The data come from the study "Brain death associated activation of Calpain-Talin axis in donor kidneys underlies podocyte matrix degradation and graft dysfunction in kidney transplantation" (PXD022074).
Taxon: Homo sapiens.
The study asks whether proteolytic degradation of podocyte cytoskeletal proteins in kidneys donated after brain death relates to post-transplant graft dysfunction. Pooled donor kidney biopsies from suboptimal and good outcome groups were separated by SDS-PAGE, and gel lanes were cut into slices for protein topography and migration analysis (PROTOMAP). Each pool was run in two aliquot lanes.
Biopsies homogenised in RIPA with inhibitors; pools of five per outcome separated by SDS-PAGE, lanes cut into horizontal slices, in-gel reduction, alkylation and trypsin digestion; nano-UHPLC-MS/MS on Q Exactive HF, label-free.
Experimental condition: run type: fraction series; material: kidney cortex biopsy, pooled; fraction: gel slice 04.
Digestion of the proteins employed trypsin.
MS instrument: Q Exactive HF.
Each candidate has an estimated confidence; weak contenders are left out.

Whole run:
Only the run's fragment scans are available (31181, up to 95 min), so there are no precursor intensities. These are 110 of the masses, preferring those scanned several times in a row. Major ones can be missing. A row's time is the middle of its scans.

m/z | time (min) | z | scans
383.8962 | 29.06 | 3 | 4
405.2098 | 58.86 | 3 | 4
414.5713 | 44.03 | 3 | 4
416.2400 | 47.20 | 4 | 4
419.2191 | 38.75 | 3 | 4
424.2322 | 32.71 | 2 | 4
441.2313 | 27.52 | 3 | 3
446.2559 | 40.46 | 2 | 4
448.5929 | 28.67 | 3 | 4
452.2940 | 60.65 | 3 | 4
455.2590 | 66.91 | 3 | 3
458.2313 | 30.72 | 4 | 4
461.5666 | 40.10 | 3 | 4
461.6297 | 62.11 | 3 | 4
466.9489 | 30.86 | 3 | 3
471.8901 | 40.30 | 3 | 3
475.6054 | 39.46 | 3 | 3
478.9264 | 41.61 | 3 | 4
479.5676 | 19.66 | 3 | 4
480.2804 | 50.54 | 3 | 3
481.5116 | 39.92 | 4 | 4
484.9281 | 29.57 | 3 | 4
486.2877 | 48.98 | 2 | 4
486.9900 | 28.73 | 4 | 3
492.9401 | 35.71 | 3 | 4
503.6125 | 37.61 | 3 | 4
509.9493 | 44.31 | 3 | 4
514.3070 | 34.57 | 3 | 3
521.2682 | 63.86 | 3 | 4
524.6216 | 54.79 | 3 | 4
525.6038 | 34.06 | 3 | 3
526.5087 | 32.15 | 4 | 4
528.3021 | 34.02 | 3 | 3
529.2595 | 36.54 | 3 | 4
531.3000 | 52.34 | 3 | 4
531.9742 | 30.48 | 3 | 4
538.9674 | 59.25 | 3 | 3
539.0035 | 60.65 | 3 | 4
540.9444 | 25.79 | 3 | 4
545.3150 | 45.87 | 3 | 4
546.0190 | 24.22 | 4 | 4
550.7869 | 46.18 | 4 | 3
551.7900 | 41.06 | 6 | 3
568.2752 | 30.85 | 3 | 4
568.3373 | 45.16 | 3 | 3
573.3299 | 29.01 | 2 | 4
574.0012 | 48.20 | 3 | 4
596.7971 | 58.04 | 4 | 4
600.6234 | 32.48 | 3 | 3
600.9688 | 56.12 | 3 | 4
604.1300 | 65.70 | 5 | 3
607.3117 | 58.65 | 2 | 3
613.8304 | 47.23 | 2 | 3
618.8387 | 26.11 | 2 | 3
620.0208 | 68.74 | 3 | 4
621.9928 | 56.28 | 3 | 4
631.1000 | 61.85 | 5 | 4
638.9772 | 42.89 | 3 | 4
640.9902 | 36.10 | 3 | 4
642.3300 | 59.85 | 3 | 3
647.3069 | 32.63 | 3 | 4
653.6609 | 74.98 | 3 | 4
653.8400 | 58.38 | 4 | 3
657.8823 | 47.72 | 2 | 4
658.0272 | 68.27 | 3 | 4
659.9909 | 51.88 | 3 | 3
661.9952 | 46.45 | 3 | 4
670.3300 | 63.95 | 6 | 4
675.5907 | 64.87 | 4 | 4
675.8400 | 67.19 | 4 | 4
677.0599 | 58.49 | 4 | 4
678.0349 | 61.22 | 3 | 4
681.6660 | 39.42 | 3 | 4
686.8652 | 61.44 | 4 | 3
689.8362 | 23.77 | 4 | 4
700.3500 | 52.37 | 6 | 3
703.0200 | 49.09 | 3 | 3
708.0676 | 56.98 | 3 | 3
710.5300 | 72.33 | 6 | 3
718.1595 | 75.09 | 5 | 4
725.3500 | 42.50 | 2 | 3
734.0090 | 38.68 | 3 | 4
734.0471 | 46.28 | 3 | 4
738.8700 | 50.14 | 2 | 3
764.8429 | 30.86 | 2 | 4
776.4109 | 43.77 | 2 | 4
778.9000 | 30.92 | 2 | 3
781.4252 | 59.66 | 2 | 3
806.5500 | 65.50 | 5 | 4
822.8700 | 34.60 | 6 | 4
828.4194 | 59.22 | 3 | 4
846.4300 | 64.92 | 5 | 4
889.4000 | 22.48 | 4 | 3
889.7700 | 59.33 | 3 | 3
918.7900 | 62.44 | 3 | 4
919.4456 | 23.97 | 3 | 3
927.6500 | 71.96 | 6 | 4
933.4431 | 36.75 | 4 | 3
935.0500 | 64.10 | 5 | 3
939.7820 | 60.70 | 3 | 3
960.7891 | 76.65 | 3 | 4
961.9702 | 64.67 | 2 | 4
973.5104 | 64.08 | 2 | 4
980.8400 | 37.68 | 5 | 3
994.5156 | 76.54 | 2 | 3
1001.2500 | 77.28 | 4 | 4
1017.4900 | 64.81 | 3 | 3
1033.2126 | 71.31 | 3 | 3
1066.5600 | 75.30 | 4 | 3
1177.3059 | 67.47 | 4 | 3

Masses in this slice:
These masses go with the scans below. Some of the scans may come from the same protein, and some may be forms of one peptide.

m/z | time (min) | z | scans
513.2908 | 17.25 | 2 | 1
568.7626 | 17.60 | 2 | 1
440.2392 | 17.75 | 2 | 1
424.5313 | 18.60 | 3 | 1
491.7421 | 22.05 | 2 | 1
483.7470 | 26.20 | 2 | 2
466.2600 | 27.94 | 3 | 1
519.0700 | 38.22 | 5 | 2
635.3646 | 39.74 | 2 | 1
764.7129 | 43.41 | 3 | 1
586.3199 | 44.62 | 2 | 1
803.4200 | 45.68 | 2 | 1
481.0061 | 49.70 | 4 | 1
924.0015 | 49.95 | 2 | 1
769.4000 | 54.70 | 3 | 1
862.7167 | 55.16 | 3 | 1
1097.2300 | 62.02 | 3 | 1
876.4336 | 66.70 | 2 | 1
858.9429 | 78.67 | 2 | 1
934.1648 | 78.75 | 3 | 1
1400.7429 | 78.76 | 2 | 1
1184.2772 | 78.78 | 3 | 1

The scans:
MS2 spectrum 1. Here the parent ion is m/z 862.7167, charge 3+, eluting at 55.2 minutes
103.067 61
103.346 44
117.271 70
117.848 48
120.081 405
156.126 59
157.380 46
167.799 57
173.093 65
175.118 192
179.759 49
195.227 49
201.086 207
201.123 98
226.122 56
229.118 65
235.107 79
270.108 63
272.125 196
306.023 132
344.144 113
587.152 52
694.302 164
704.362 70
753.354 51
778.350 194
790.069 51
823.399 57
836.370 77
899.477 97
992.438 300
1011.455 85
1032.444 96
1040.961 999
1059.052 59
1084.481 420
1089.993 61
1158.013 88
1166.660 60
Marked peaks: 120.081 [imm(F)] | 173.093 [a2] | 175.118 [y1] | 201.086 [b2] | 235.107 [int. FS] | 272.125 [b3] | 704.362 [y6] | 778.350 [y12²⁺] | 992.438 [y16²⁺] | 1011.455 [y8] | 1032.444 [y17-NH3²⁺] | 1040.961 [y17²⁺] | 1084.481 [y18²⁺] | 1158.013 [y19²⁺]
Proposed peptide: EAAFSPGQQDWSRDFC[+57.0215]IEASER - 90%
Protein: 182 kDa tankyrase-1-binding protein (TNKS1BP1, Q9C0C2)

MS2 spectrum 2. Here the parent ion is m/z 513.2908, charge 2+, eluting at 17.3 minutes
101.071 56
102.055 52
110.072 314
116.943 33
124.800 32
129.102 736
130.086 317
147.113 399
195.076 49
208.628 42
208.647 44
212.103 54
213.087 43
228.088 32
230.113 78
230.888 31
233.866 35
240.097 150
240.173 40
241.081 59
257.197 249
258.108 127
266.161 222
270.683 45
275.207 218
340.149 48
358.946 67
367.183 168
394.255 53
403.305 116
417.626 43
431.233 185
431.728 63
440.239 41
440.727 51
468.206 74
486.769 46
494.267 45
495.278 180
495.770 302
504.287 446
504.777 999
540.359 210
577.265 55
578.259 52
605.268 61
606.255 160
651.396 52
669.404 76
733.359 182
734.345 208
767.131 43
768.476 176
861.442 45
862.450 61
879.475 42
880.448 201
Marked peaks: 101.071 [a1] | 102.055 [imm(E)] | 110.072 [imm(H)] | 129.102 [y1-H2O] | 130.086 [y1-NH3] | 147.113 [y1] | 230.113 [a2] | 240.097 [b2-H2O] | 241.081 [b2-NH3] | 257.197 [y2-H2O] | 258.108 [b2] | 266.161 [int. HK] | 270.683 [y4²⁺] | 275.207 [y2] | 340.149 [b3-NH3] | 367.183 [b6-H2O²⁺] | 394.255 [int. HKK] | 403.305 [y3] | 431.233 [b7-H2O²⁺] | 431.728 [b7-NH3²⁺] | 440.239 [b7²⁺] | 468.206 [b4-H2O] | 504.287 [precursor-H2O²⁺] | 504.777 [precursor-NH3²⁺] | 540.359 [y4] | 605.268 [b5-H2O] | 606.255 [b5-NH3] | 651.396 [y5-H2O] | 669.404 [y5] | 733.359 [b6-H2O] | 734.345 [b6-NH3] | 768.476 [y6] | 861.442 [b7-H2O] | 862.450 [b7-NH3] | 879.475 [b7]
Proposed peptide: QEVEHKKK - 99%
Protein: Myosin-11 (MYH11, P35749)

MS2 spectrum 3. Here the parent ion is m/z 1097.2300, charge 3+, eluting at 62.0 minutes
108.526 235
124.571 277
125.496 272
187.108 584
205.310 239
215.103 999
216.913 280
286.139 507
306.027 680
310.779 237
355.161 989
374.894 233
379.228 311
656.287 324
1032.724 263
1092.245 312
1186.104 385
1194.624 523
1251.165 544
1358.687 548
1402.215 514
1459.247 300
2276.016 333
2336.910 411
Marked peaks: 187.108 [a2] | 215.103 [b2] | 286.139 [b3] | 355.161 [b4-H2O] | 1186.104 [y20-NH3²⁺] | 1194.624 [y20²⁺] | 1251.165 [y21²⁺] | 1402.215 [y24²⁺]
Proposed peptide: DVASLSSQLQDTQELLQEETRQKLNVSTK isolated at M+1 - 60%
Protein: Myosin-11 (MYH11, P35749), if the peptide is right

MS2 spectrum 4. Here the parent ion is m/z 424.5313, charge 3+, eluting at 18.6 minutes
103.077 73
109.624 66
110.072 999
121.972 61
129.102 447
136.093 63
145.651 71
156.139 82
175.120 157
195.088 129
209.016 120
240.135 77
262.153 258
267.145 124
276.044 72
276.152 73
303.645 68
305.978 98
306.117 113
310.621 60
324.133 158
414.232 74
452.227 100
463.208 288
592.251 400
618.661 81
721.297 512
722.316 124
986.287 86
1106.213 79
Marked peaks: 110.072 [imm(H)] | 175.120 [y1] | 195.088 [b2] | 267.145 [b5-H2O²⁺] | 276.152 [b5²⁺] | 306.117 [b3-H2O] | 324.133 [b3] | 452.227 [b4] | 463.208 [y3] | 592.251 [y4] | 721.297 [y5]
Proposed peptide: HGEKVEEC[+57.0215]QR - 99%
Protein: Plectin (PLEC, Q15149)

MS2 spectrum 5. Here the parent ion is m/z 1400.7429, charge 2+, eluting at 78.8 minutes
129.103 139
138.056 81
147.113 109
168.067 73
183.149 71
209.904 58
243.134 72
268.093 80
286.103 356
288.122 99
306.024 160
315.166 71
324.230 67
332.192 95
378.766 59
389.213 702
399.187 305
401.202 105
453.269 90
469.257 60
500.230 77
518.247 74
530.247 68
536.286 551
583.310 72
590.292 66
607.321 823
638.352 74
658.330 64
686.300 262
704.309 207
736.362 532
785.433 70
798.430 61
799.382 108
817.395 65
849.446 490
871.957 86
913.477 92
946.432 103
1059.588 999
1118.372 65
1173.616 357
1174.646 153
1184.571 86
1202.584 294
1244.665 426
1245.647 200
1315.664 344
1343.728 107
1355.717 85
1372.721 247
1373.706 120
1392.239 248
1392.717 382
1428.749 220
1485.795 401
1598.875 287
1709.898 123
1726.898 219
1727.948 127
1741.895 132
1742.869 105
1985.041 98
Marked peaks: 129.103 [y1-H2O] | 147.113 [y1] | 243.134 [int. EL] | 286.103 [b3-H2O] | 315.166 [y3-NH3] | 324.230 [int. PIL] | 332.192 [y3] | 389.213 [y4] | 399.187 [b4-H2O] | 401.202 [int. ITGE] | 453.269 [int. PILE] | 500.230 [b5-H2O] | 518.247 [b5] | 536.286 [y5] | 590.292 [y6-NH3] | 607.321 [y6] | 686.300 [b7-H2O] | 704.309 [b7] | 736.362 [y7] | 799.382 [b8-H2O] | 817.395 [b8] | 849.446 [y8] | 946.432 [b9] | 1059.588 [y10] | 1173.616 [y11] | 1184.571 [b11-H2O] | 1202.584 [b11] | 1244.665 [y12] | 1315.664 [b12] | 1355.717 [y13-NH3] | 1372.721 [y13] | 1392.239 [precursor-NH3²⁺] | 1428.749 [b13] | 1485.795 [y14] | 1598.875 [y15] | 1709.898 [y16-NH3] | 1741.895 [b16]
Proposed peptide: DTSITGELEKQLLQANPILEAFGNAK - 99%
Protein: Myosin-11 (MYH11, P35749)

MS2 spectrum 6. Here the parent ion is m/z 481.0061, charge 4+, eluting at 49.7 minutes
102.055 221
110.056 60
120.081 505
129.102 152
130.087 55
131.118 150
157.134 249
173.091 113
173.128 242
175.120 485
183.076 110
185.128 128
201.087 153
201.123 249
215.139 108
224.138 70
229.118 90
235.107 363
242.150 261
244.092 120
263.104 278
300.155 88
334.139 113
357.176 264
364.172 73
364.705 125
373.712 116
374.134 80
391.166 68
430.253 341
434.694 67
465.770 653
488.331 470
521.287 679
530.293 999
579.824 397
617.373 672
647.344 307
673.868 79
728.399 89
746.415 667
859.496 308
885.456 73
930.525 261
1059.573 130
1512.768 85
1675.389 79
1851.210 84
Marked peaks: 102.055 [imm(E)] | 120.081 [imm(F)] | 157.134 [int. AL-CO] | 173.091 [int. EA-CO] | 173.128 [int. TV-CO] | 175.120 [y1] | 183.076 [int. EA-H2O] | 185.128 [int. AL] | 201.087 [int. EA] | 201.123 [int. TV] | 224.138 [b2-H2O] | 229.118 [int. VE] | 235.107 [int. DF-CO] | 242.150 [b2] | 244.092 [int. QD] | 263.104 [int. DF] | 300.155 [int. VEA] | 334.139 [int. DFA] | 357.176 [b3] | 364.705 [y6-H2O²⁺] | 373.712 [y6²⁺] | 430.253 [y7²⁺] | 465.770 [y8²⁺] | 488.331 [y4] | 521.287 [y9-H2O²⁺] | 530.293 [y9²⁺] | 579.824 [y10²⁺] | 617.373 [y5] | 673.868 [y12²⁺] | 728.399 [y6-H2O] | 746.415 [y6] | 859.496 [y7] | 930.525 [y8] | 1059.573 [y9]
Proposed peptide: LQDFASTVEALEEGKKR - 99%
Protein: Myosin-11 (MYH11, P35749)

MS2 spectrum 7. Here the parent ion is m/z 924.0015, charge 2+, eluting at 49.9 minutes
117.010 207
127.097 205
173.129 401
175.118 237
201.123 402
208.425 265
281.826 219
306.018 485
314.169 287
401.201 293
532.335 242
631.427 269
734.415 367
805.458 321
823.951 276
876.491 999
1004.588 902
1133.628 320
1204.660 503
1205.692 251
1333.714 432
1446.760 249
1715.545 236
Marked peaks: 173.129 [a2] | 175.118 [y1] | 201.123 [b2] | 314.169 [int. AEL] | 401.201 [b4] | 734.415 [y6] | 805.458 [y7] | 823.951 [y15²⁺] | 876.491 [y8] | 1004.588 [y9] | 1133.628 [y10] | 1204.660 [y11] | 1333.714 [y12]
Proposed peptide: TVAELEAEKAATITPFR - 99%
Protein: NAD(P) transhydrogenase, mitochondrial (NNT, Q13423)

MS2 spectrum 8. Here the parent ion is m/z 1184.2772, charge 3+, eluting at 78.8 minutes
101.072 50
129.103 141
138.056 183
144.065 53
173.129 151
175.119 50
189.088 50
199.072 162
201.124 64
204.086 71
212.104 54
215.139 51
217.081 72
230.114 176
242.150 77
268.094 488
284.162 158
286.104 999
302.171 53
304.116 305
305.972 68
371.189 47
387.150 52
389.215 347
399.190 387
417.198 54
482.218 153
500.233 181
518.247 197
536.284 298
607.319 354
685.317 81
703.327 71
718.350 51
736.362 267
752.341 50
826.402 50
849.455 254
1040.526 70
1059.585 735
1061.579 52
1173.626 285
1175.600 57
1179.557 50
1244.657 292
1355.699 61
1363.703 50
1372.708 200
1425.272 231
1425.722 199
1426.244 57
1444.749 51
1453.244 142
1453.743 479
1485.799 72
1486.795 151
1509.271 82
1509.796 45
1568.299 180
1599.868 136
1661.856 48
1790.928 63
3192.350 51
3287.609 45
Marked peaks: 101.072 [imm(Q)] | 129.103 [y1-H2O] | 189.088 [a2] | 199.072 [b2-H2O] | 201.124 [y2-NH3] | 212.104 [int. NP] | 215.139 [int. IT] | 217.081 [b2] | 230.114 [int. TQ] | 242.150 [int. QL] | 284.162 [int. TSI-H2O] | 286.104 [b3-H2O] | 302.171 [int. TSI] | 304.116 [b3] | 389.215 [y4] | 399.190 [b4-H2O] | 417.198 [b4] | 500.233 [b5-H2O] | 518.247 [b5] | 536.284 [y5] | 607.319 [y6] | 685.317 [b7-H2O] | 703.327 [b7] | 718.350 [y7-H2O] | 736.362 [y7] | 849.455 [y8] | 1059.585 [y10] | 1173.626 [y11] | 1244.657 [y12] | 1355.699 [y13-NH3] | 1372.708 [y13] | 1444.749 [y27-NH3²⁺] | 1453.244 [y27²⁺] | 1453.743 [y27²⁺ iso1] | 1485.799 [y14]
Proposed peptide: DTSITQGPSFAYGELEKQLLQANPILEAFGNAK - 99%
Protein: a variant or close relative of Myosin-11 (MYH11, P35749)

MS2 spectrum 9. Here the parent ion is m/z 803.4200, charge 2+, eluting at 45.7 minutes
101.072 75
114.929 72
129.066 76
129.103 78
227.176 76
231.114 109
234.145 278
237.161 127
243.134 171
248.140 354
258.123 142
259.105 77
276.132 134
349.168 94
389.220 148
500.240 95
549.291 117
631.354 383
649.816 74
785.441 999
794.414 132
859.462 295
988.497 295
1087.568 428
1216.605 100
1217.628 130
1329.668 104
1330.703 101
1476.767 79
Marked peaks: 101.072 [a1] | 129.103 [y1-H2O] | 243.134 [int. LE] | 248.140 [a2] | 258.123 [b2-H2O] | 259.105 [b2-NH3] | 276.132 [b2] | 389.220 [b3] | 500.240 [b4-H2O] | 631.354 [y5] | 794.414 [precursor-NH3²⁺] | 859.462 [b7] | 988.497 [y8] | 1087.568 [y9] | 1216.605 [y10] | 1329.668 [b11] | 1476.767 [y12]
Proposed peptide: QFLEVELDQAREK isolated at M+1 - 90%
Protein: Nuclear mitotic apparatus protein 1 (NUMA1, Q14980)

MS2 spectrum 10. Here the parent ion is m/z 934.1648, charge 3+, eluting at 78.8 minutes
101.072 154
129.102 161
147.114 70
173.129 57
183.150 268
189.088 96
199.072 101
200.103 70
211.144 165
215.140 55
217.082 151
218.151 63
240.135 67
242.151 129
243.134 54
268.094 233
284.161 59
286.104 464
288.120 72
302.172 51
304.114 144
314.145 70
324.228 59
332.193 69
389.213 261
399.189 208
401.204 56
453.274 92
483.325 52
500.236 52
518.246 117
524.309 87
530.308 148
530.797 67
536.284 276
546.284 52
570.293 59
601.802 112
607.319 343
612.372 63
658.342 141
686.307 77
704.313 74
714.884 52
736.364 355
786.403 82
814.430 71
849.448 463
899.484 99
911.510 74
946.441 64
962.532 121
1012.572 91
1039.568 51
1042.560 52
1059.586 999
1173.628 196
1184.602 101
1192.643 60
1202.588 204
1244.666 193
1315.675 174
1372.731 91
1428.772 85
The same neutral mass as scan 5, in a different charge state and at about the same time. Recurring here: scan 5's y5, y6, y7, y8, y10, y11, y12 and y13.
Marked peaks: 101.072 [imm(Q)] | 129.102 [y1-H2O] | 147.114 [y1] | 183.150 [int. PI-CO] | 189.088 [a2] | 199.072 [b2-H2O] | 200.103 [int. QA] | 211.144 [int. PI] | 215.140 [int. IT] | 217.082 [b2] | 218.151 [y2] | 242.151 [int. QL] | 243.134 [int. EL] | 284.161 [int. TSI-H2O] | 286.104 [b3-H2O] | 288.120 [int. TGE] | 302.172 [int. TSI] | 304.114 [b3] | 314.145 [int. QAN] | 324.228 [int. PIL] | 332.193 [y3] | 389.213 [y4] | 399.189 [b4-H2O] | 401.204 [int. ITGE] | 453.274 [int. PILE] | 500.236 [b5-H2O] | 518.246 [b5] | 524.309 [int. PILEA] | 536.284 [y5] | 601.802 [b11²⁺] | 607.319 [y6] | 658.342 [b12²⁺] | 686.307 [b7-H2O] | 704.313 [b7] | 714.884 [b13²⁺] | 736.364 [y7] | 814.430 [b15²⁺] | 849.448 [y8] | 946.441 [b9] | 962.532 [y9] | 1042.560 [y10-NH3] | 1059.586 [y10] | 1173.628 [y11] | 1192.643 [y22²⁺] | 1202.588 [b11] | 1244.666 [y12] | 1315.675 [b12] | 1372.731 [y13] | 1428.772 [b13]
Proposed peptide: DTSITGELEKQLLQANPILEAFGNAK - 99%
Protein: Myosin-11 (MYH11, P35749)

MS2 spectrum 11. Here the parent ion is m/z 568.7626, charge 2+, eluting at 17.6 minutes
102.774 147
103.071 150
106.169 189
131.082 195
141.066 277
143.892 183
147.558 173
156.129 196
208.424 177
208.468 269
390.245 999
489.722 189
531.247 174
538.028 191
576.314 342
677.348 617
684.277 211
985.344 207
Marked peaks: 131.082 [a2] | 141.066 [b2-H2O] | 390.245 [y3] | 489.722 [y9²⁺] | 531.247 [y10-H2O²⁺] | 576.314 [y5] | 677.348 [y6]
Proposed peptide: GTDDATADSRK - 90%
Protein: Dipeptidyl peptidase 4 (DPP4, P27487)

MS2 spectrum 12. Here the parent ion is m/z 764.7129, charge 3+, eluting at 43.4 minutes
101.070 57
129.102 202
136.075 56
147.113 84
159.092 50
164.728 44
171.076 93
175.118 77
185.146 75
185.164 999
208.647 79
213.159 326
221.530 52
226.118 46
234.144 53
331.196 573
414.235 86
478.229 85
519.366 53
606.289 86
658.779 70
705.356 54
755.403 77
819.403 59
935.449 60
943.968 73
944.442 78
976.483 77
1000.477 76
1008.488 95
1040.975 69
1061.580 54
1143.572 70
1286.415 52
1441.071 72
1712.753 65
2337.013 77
Marked peaks: 101.070 [imm(Q)] | 129.102 [y1-H2O] | 147.113 [y1] | 185.164 [a2] | 213.159 [b2] | 234.144 [y2] | 331.196 [y3] | 414.235 [y4-CH4SO] | 478.229 [y4] | 606.289 [y5] | 705.356 [y6] | 755.403 [y7-CH4SO] | 819.403 [y7] | 1143.572 [y10-CH4SO]
Proposed peptide: VLEDNSALDKM[+15.9949]LQNVQM[+15.9949]PSK - 90%
Protein: Dipeptidyl peptidase 4 (DPP4, P27487)

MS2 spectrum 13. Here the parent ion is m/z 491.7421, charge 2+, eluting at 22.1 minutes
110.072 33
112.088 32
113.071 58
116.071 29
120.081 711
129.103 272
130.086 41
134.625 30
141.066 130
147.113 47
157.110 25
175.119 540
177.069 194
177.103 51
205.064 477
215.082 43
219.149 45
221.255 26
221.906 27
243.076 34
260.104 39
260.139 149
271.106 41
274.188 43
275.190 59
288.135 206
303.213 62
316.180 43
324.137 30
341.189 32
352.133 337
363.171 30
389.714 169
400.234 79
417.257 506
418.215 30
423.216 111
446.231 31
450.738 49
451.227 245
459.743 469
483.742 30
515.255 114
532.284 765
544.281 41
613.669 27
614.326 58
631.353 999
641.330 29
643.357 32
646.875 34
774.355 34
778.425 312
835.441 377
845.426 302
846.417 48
Marked peaks: 112.088 [imm(R-NH3)] | 120.081 [imm(F)] | 141.066 [b2-CH4SO] | 157.110 [y1-H2O] | 175.119 [y1] | 177.069 [a2] | 205.064 [b2] | 288.135 [b3-CH4SO] | 303.213 [y2] | 316.180 [y5²⁺] | 324.137 [a3] | 352.133 [b3] | 389.714 [y6²⁺] | 400.234 [y3-NH3] | 417.257 [y3] | 459.743 [precursor-CH4SO²⁺] | 515.255 [y4-NH3] | 532.284 [y4] | 614.326 [y5-NH3] | 631.353 [y5] | 778.425 [y6] | 835.441 [y7]
Proposed peptide: M[+15.9949]GFVDNKR - 99%
Protein: Dipeptidyl peptidase 4 (DPP4, P27487)

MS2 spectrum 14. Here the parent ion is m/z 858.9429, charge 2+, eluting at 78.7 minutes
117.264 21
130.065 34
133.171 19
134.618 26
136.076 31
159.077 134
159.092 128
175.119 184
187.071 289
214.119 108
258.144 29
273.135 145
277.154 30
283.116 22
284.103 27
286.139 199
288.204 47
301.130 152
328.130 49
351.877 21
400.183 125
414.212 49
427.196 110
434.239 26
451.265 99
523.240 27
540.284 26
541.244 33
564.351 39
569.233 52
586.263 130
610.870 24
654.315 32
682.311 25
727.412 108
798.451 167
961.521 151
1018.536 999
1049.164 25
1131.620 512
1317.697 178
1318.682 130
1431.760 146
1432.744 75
Marked peaks: 136.076 [imm(Y)] | 159.077 [a2] | 159.092 [imm(W)] | 175.119 [y1] | 187.071 [b2] | 214.119 [int. VN] | 258.144 [a3] | 273.135 [int. NW-CO] | 277.154 [int. YL] | 286.139 [b3] | 288.204 [y2] | 301.130 [int. NW] | 400.183 [b4] | 414.212 [int. NWL] | 434.239 [y3-NH3] | 451.265 [y3] | 564.351 [y4] | 569.233 [b5-NH3] | 586.263 [b5] | 682.311 [b6-NH3] | 727.412 [y5] | 798.451 [y6] | 961.521 [y7] | 1018.536 [y8] | 1131.620 [y9] | 1317.697 [y10] | 1431.760 [y11]
Proposed peptide: DAVNWLGYAYLYIR - 99%
Protein: U5 small nuclear ribonucleoprotein 200 kDa helicase (SNRNP200, O75643)

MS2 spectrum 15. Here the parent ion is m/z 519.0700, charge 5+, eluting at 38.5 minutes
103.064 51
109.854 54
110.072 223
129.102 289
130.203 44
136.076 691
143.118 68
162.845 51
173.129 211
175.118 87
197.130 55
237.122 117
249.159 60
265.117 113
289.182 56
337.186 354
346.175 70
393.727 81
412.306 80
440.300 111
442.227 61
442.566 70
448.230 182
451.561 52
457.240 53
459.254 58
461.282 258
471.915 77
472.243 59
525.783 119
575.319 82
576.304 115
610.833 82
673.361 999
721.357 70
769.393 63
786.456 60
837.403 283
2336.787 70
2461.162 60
Marked peaks: no ion series assigned
Proposed peptide: none found

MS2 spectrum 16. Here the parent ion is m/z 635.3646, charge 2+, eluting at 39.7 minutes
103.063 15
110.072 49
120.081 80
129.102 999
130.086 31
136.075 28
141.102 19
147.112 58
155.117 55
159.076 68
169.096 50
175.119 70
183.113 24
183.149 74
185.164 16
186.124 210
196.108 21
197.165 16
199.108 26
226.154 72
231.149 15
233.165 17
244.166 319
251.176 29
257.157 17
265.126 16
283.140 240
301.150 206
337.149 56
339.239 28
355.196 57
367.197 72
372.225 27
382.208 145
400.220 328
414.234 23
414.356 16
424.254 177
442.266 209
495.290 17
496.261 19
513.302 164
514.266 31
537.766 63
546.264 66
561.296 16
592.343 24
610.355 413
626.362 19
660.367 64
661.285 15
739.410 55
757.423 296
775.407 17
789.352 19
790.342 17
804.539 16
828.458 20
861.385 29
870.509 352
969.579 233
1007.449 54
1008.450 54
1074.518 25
Marked peaks: 120.081 [imm(F)] | 129.102 [y1-H2O] | 130.086 [y1-NH3] | 141.102 [int. PA-CO] | 147.112 [y1] | 169.096 [int. PA] | 186.124 [int. GK] | 199.108 [int. PT] | 226.154 [y2-H2O] | 244.166 [y2] | 283.140 [b3-H2O] | 301.150 [b3] | 367.197 [int. PAPT] | 372.225 [a4] | 382.208 [b4-H2O] | 400.220 [b4] | 424.254 [y4-H2O] | 442.266 [y4] | 495.290 [b5-H2O] | 513.302 [b5] | 592.343 [y6-H2O] | 610.355 [y6] | 626.362 [precursor-H2O²⁺] | 660.367 [b6] | 739.410 [b7-H2O] | 757.423 [b7] | 828.458 [b8] | 870.509 [y8] | 969.579 [y9]
Proposed peptide: DGKVIFPAPTPK - 99%
Protein: NAD(P) transhydrogenase, mitochondrial (NNT, Q13423)
Looks chimeric with: DAGKAPLKIFAQDGEGQR (3+), giving 175.119 [y1] | 546.264 [y5] | 661.285 [y6] | 789.352 [y7] | 1007.449 [y9]

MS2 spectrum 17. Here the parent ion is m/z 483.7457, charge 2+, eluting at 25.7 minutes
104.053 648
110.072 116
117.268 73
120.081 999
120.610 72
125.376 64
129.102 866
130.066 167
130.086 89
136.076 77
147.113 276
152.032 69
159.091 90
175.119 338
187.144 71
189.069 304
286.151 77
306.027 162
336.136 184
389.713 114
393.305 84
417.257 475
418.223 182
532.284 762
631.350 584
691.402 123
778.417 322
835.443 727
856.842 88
Compared with scan 13, the neutral mass is about 15.99 Da lighter. Recurring here: that scan's y1, y3, y4, y5, y6, y6²⁺ and y7. Shifted by that mass: scan 13's b2 to 189.069, b3 to 336.136.
Marked peaks: 104.053 [imm(M)] | 120.081 [imm(F)] | 175.119 [y1] | 189.069 [b2] | 336.136 [b3] | 389.713 [y6²⁺] | 417.257 [y3] | 418.223 [y7²⁺] | 532.284 [y4] | 631.350 [y5] | 778.417 [y6] | 835.443 [y7]
Proposed peptide: MGFVDNKR - 99%
Protein: Dipeptidyl peptidase 4 (DPP4, P27487)

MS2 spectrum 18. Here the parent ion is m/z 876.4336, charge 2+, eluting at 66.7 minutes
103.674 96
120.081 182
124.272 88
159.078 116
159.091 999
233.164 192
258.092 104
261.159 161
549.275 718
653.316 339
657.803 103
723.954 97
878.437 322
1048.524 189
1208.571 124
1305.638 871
Marked peaks: 120.081 [imm(F)] | 159.091 [imm(W)] | 233.164 [a2] | 258.092 [int. PC[+57.0215]] | 261.159 [b2] | 549.275 [y4] | 653.316 [y11²⁺] | 878.437 [y7] | 1048.524 [y9] | 1208.571 [y10] | 1305.638 [y11]
Proposed peptide: IFWPC[+57.0215]GLTIDYPNR - 90%
Protein: Low-density lipoprotein receptor-related protein 2 (LRP2, P98164)

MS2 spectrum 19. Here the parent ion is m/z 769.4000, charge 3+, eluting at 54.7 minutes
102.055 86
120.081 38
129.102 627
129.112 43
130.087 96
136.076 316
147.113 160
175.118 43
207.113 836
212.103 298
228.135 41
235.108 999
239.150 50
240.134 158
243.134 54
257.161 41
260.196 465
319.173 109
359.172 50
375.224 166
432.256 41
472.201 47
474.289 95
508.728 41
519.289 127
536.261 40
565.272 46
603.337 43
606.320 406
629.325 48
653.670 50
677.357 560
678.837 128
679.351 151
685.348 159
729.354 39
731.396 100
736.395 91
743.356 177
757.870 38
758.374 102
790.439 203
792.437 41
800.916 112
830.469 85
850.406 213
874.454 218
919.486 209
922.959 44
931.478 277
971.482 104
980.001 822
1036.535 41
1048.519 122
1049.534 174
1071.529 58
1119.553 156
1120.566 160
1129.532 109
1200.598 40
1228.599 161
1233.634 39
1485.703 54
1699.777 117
Marked peaks: 102.055 [imm(E)] | 120.081 [imm(F)] | 129.102 [y1-H2O] | 129.112 [imm(R)] | 130.087 [y1-NH3] | 136.076 [imm(Y)] | 147.113 [y1] | 207.113 [a2] | 212.103 [int. PN] | 228.135 [int. NL] | 235.108 [b2] | 260.196 [y2] | 359.172 [int. PNF] | 375.224 [y3] | 472.201 [int. QEVD] | 474.289 [y4] | 603.337 [y5] | 653.670 [y17³⁺] | 731.396 [y6] | 736.395 [y13²⁺] | 800.916 [y14²⁺] | 830.469 [y7] | 874.454 [y15²⁺] | 922.959 [y16-NH3²⁺] | 931.478 [y16²⁺] | 971.482 [y17-NH3²⁺] | 980.001 [y17²⁺] | 1036.535 [y18²⁺] | 1071.529 [b19-H2O²⁺]
Proposed peptide: AYIPNFESGRNNLVQEVDLK - 99%
Protein: Low-density lipoprotein receptor-related protein 2 (LRP2, P98164)

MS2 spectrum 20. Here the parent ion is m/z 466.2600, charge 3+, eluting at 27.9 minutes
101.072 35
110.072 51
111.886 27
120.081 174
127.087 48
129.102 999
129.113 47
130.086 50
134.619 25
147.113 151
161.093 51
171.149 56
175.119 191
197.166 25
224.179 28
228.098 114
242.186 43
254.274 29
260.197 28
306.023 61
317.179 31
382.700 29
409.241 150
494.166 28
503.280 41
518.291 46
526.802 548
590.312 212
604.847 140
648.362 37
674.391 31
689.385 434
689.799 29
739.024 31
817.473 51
Marked peaks: 129.113 [imm(R)] | 161.093 [a2] | 175.119 [y1] | 228.098 [b3-H2O] | 518.291 [y10-NH3²⁺] | 526.802 [y10²⁺] | 604.847 [y12²⁺] | 648.362 [y13²⁺]
Proposed peptide: TSGVPGNRPGSVIR - 85%
Protein: C-Jun-amino-terminal kinase-interacting protein 4 (SPAG9, O60271)

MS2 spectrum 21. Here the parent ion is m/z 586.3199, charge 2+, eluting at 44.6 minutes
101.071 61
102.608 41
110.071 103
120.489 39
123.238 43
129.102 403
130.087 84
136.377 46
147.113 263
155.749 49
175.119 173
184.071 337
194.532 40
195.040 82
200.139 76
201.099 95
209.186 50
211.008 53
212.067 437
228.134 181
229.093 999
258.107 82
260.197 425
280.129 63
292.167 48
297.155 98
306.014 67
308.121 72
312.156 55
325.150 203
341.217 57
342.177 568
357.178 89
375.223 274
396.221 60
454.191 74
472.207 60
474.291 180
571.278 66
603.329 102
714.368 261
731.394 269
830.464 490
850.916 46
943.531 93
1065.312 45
Relative to scan 19, this peptide measures about 1134.55 Da lighter. Recurring here: scan 19's y1, y2, y3, y4, y5, y6 and y7.
Marked peaks: 101.071 [imm(Q)] | 129.102 [y1-H2O] | 130.087 [y1-NH3] | 147.113 [y1] | 200.139 [int. NL-CO] | 201.099 [a2] | 212.067 [b2-NH3] | 228.134 [int. NL] | 229.093 [b2] | 258.107 [int. QE] | 260.197 [y2] | 325.150 [b3-NH3] | 341.217 [int. LVQ] | 342.177 [b3] | 357.178 [int. VQE] | 375.223 [y3] | 472.207 [int. QEVD] | 474.291 [y4] | 603.329 [y5] | 714.368 [y6-NH3] | 731.394 [y6] | 830.464 [y7]
Proposed peptide: NNLVQEVDLK - 99%
Protein: Low-density lipoprotein receptor-related protein 2 (LRP2, P98164)

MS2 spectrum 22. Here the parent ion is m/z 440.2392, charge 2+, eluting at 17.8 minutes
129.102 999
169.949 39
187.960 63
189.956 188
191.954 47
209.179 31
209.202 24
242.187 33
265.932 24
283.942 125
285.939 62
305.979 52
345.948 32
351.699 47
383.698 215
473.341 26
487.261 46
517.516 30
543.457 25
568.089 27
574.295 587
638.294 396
Marked peaks: 242.187 [b2] | 638.294 [y6]
Proposed peptide: KIYDGGAR - 60%
Protein: Claudin-18 (CLDN18, P56856), if the peptide is right

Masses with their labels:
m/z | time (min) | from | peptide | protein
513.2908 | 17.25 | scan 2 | QEVEHKKK | MYH11
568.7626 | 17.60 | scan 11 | GTDDATADSRK | DPP4
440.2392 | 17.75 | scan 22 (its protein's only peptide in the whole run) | KIYDGGAR (uncertain) | CLDN18, if the peptide is right (rests on one peptide)
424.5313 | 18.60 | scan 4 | HGEKVEEC[+57.0215]QR | PLEC
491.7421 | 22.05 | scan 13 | M[+15.9949]GFVDNKR | DPP4
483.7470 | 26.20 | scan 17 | MGFVDNKR | DPP4
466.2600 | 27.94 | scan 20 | TSGVPGNRPGSVIR | SPAG9
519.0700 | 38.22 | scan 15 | not assigned | -
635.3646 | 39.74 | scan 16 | DGKVIFPAPTPK | NNT
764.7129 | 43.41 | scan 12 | VLEDNSALDKM[+15.9949]LQNVQM[+15.9949]PSK | DPP4
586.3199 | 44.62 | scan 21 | NNLVQEVDLK | LRP2
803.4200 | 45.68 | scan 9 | QFLEVELDQAREK isolated at M+1 | NUMA1
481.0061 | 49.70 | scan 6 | LQDFASTVEALEEGKKR | MYH11
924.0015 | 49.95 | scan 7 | TVAELEAEKAATITPFR | NNT
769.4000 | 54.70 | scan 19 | AYIPNFESGRNNLVQEVDLK | LRP2
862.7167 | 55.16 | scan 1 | EAAFSPGQQDWSRDFC[+57.0215]IEASER | TNKS1BP1
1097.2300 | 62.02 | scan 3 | DVASLSSQLQDTQELLQEETRQKLNVSTK isolated at M+1 (uncertain) | MYH11, if the peptide is right
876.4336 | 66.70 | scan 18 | IFWPC[+57.0215]GLTIDYPNR | LRP2
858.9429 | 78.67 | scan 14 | DAVNWLGYAYLYIR | SNRNP200
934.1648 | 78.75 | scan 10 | DTSITGELEKQLLQANPILEAFGNAK | MYH11
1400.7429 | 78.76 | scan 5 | DTSITGELEKQLLQANPILEAFGNAK | MYH11
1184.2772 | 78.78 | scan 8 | DTSITQGPSFAYGELEKQLLQANPILEAFGNAK | a variant or close relative of MYH11

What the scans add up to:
- Scans 2, 5, 6, 8 and 10: 4 peptides of Myosin-11 (MYH11, P35749) or of its close relatives. Scan 3 may belong here too.
- Scans 7 and 16: 2 peptides of NAD(P) transhydrogenase, mitochondrial (NNT, Q13423). These scans cover residues 431-442 and 454-470 of its 1086 residues.
- Scans 11, 12, 13 and 17: 3 peptides of Dipeptidyl peptidase 4 (DPP4, P27487). These scans cover residues 31-41, 493-512 and 616-623 of its 766 residues.
- Scans 18, 19 and 21: 3 peptides of Low-density lipoprotein receptor-related protein 2 (LRP2, P98164). These scans cover residues 1597-1610 and 4118-4137 of its 4655 residues.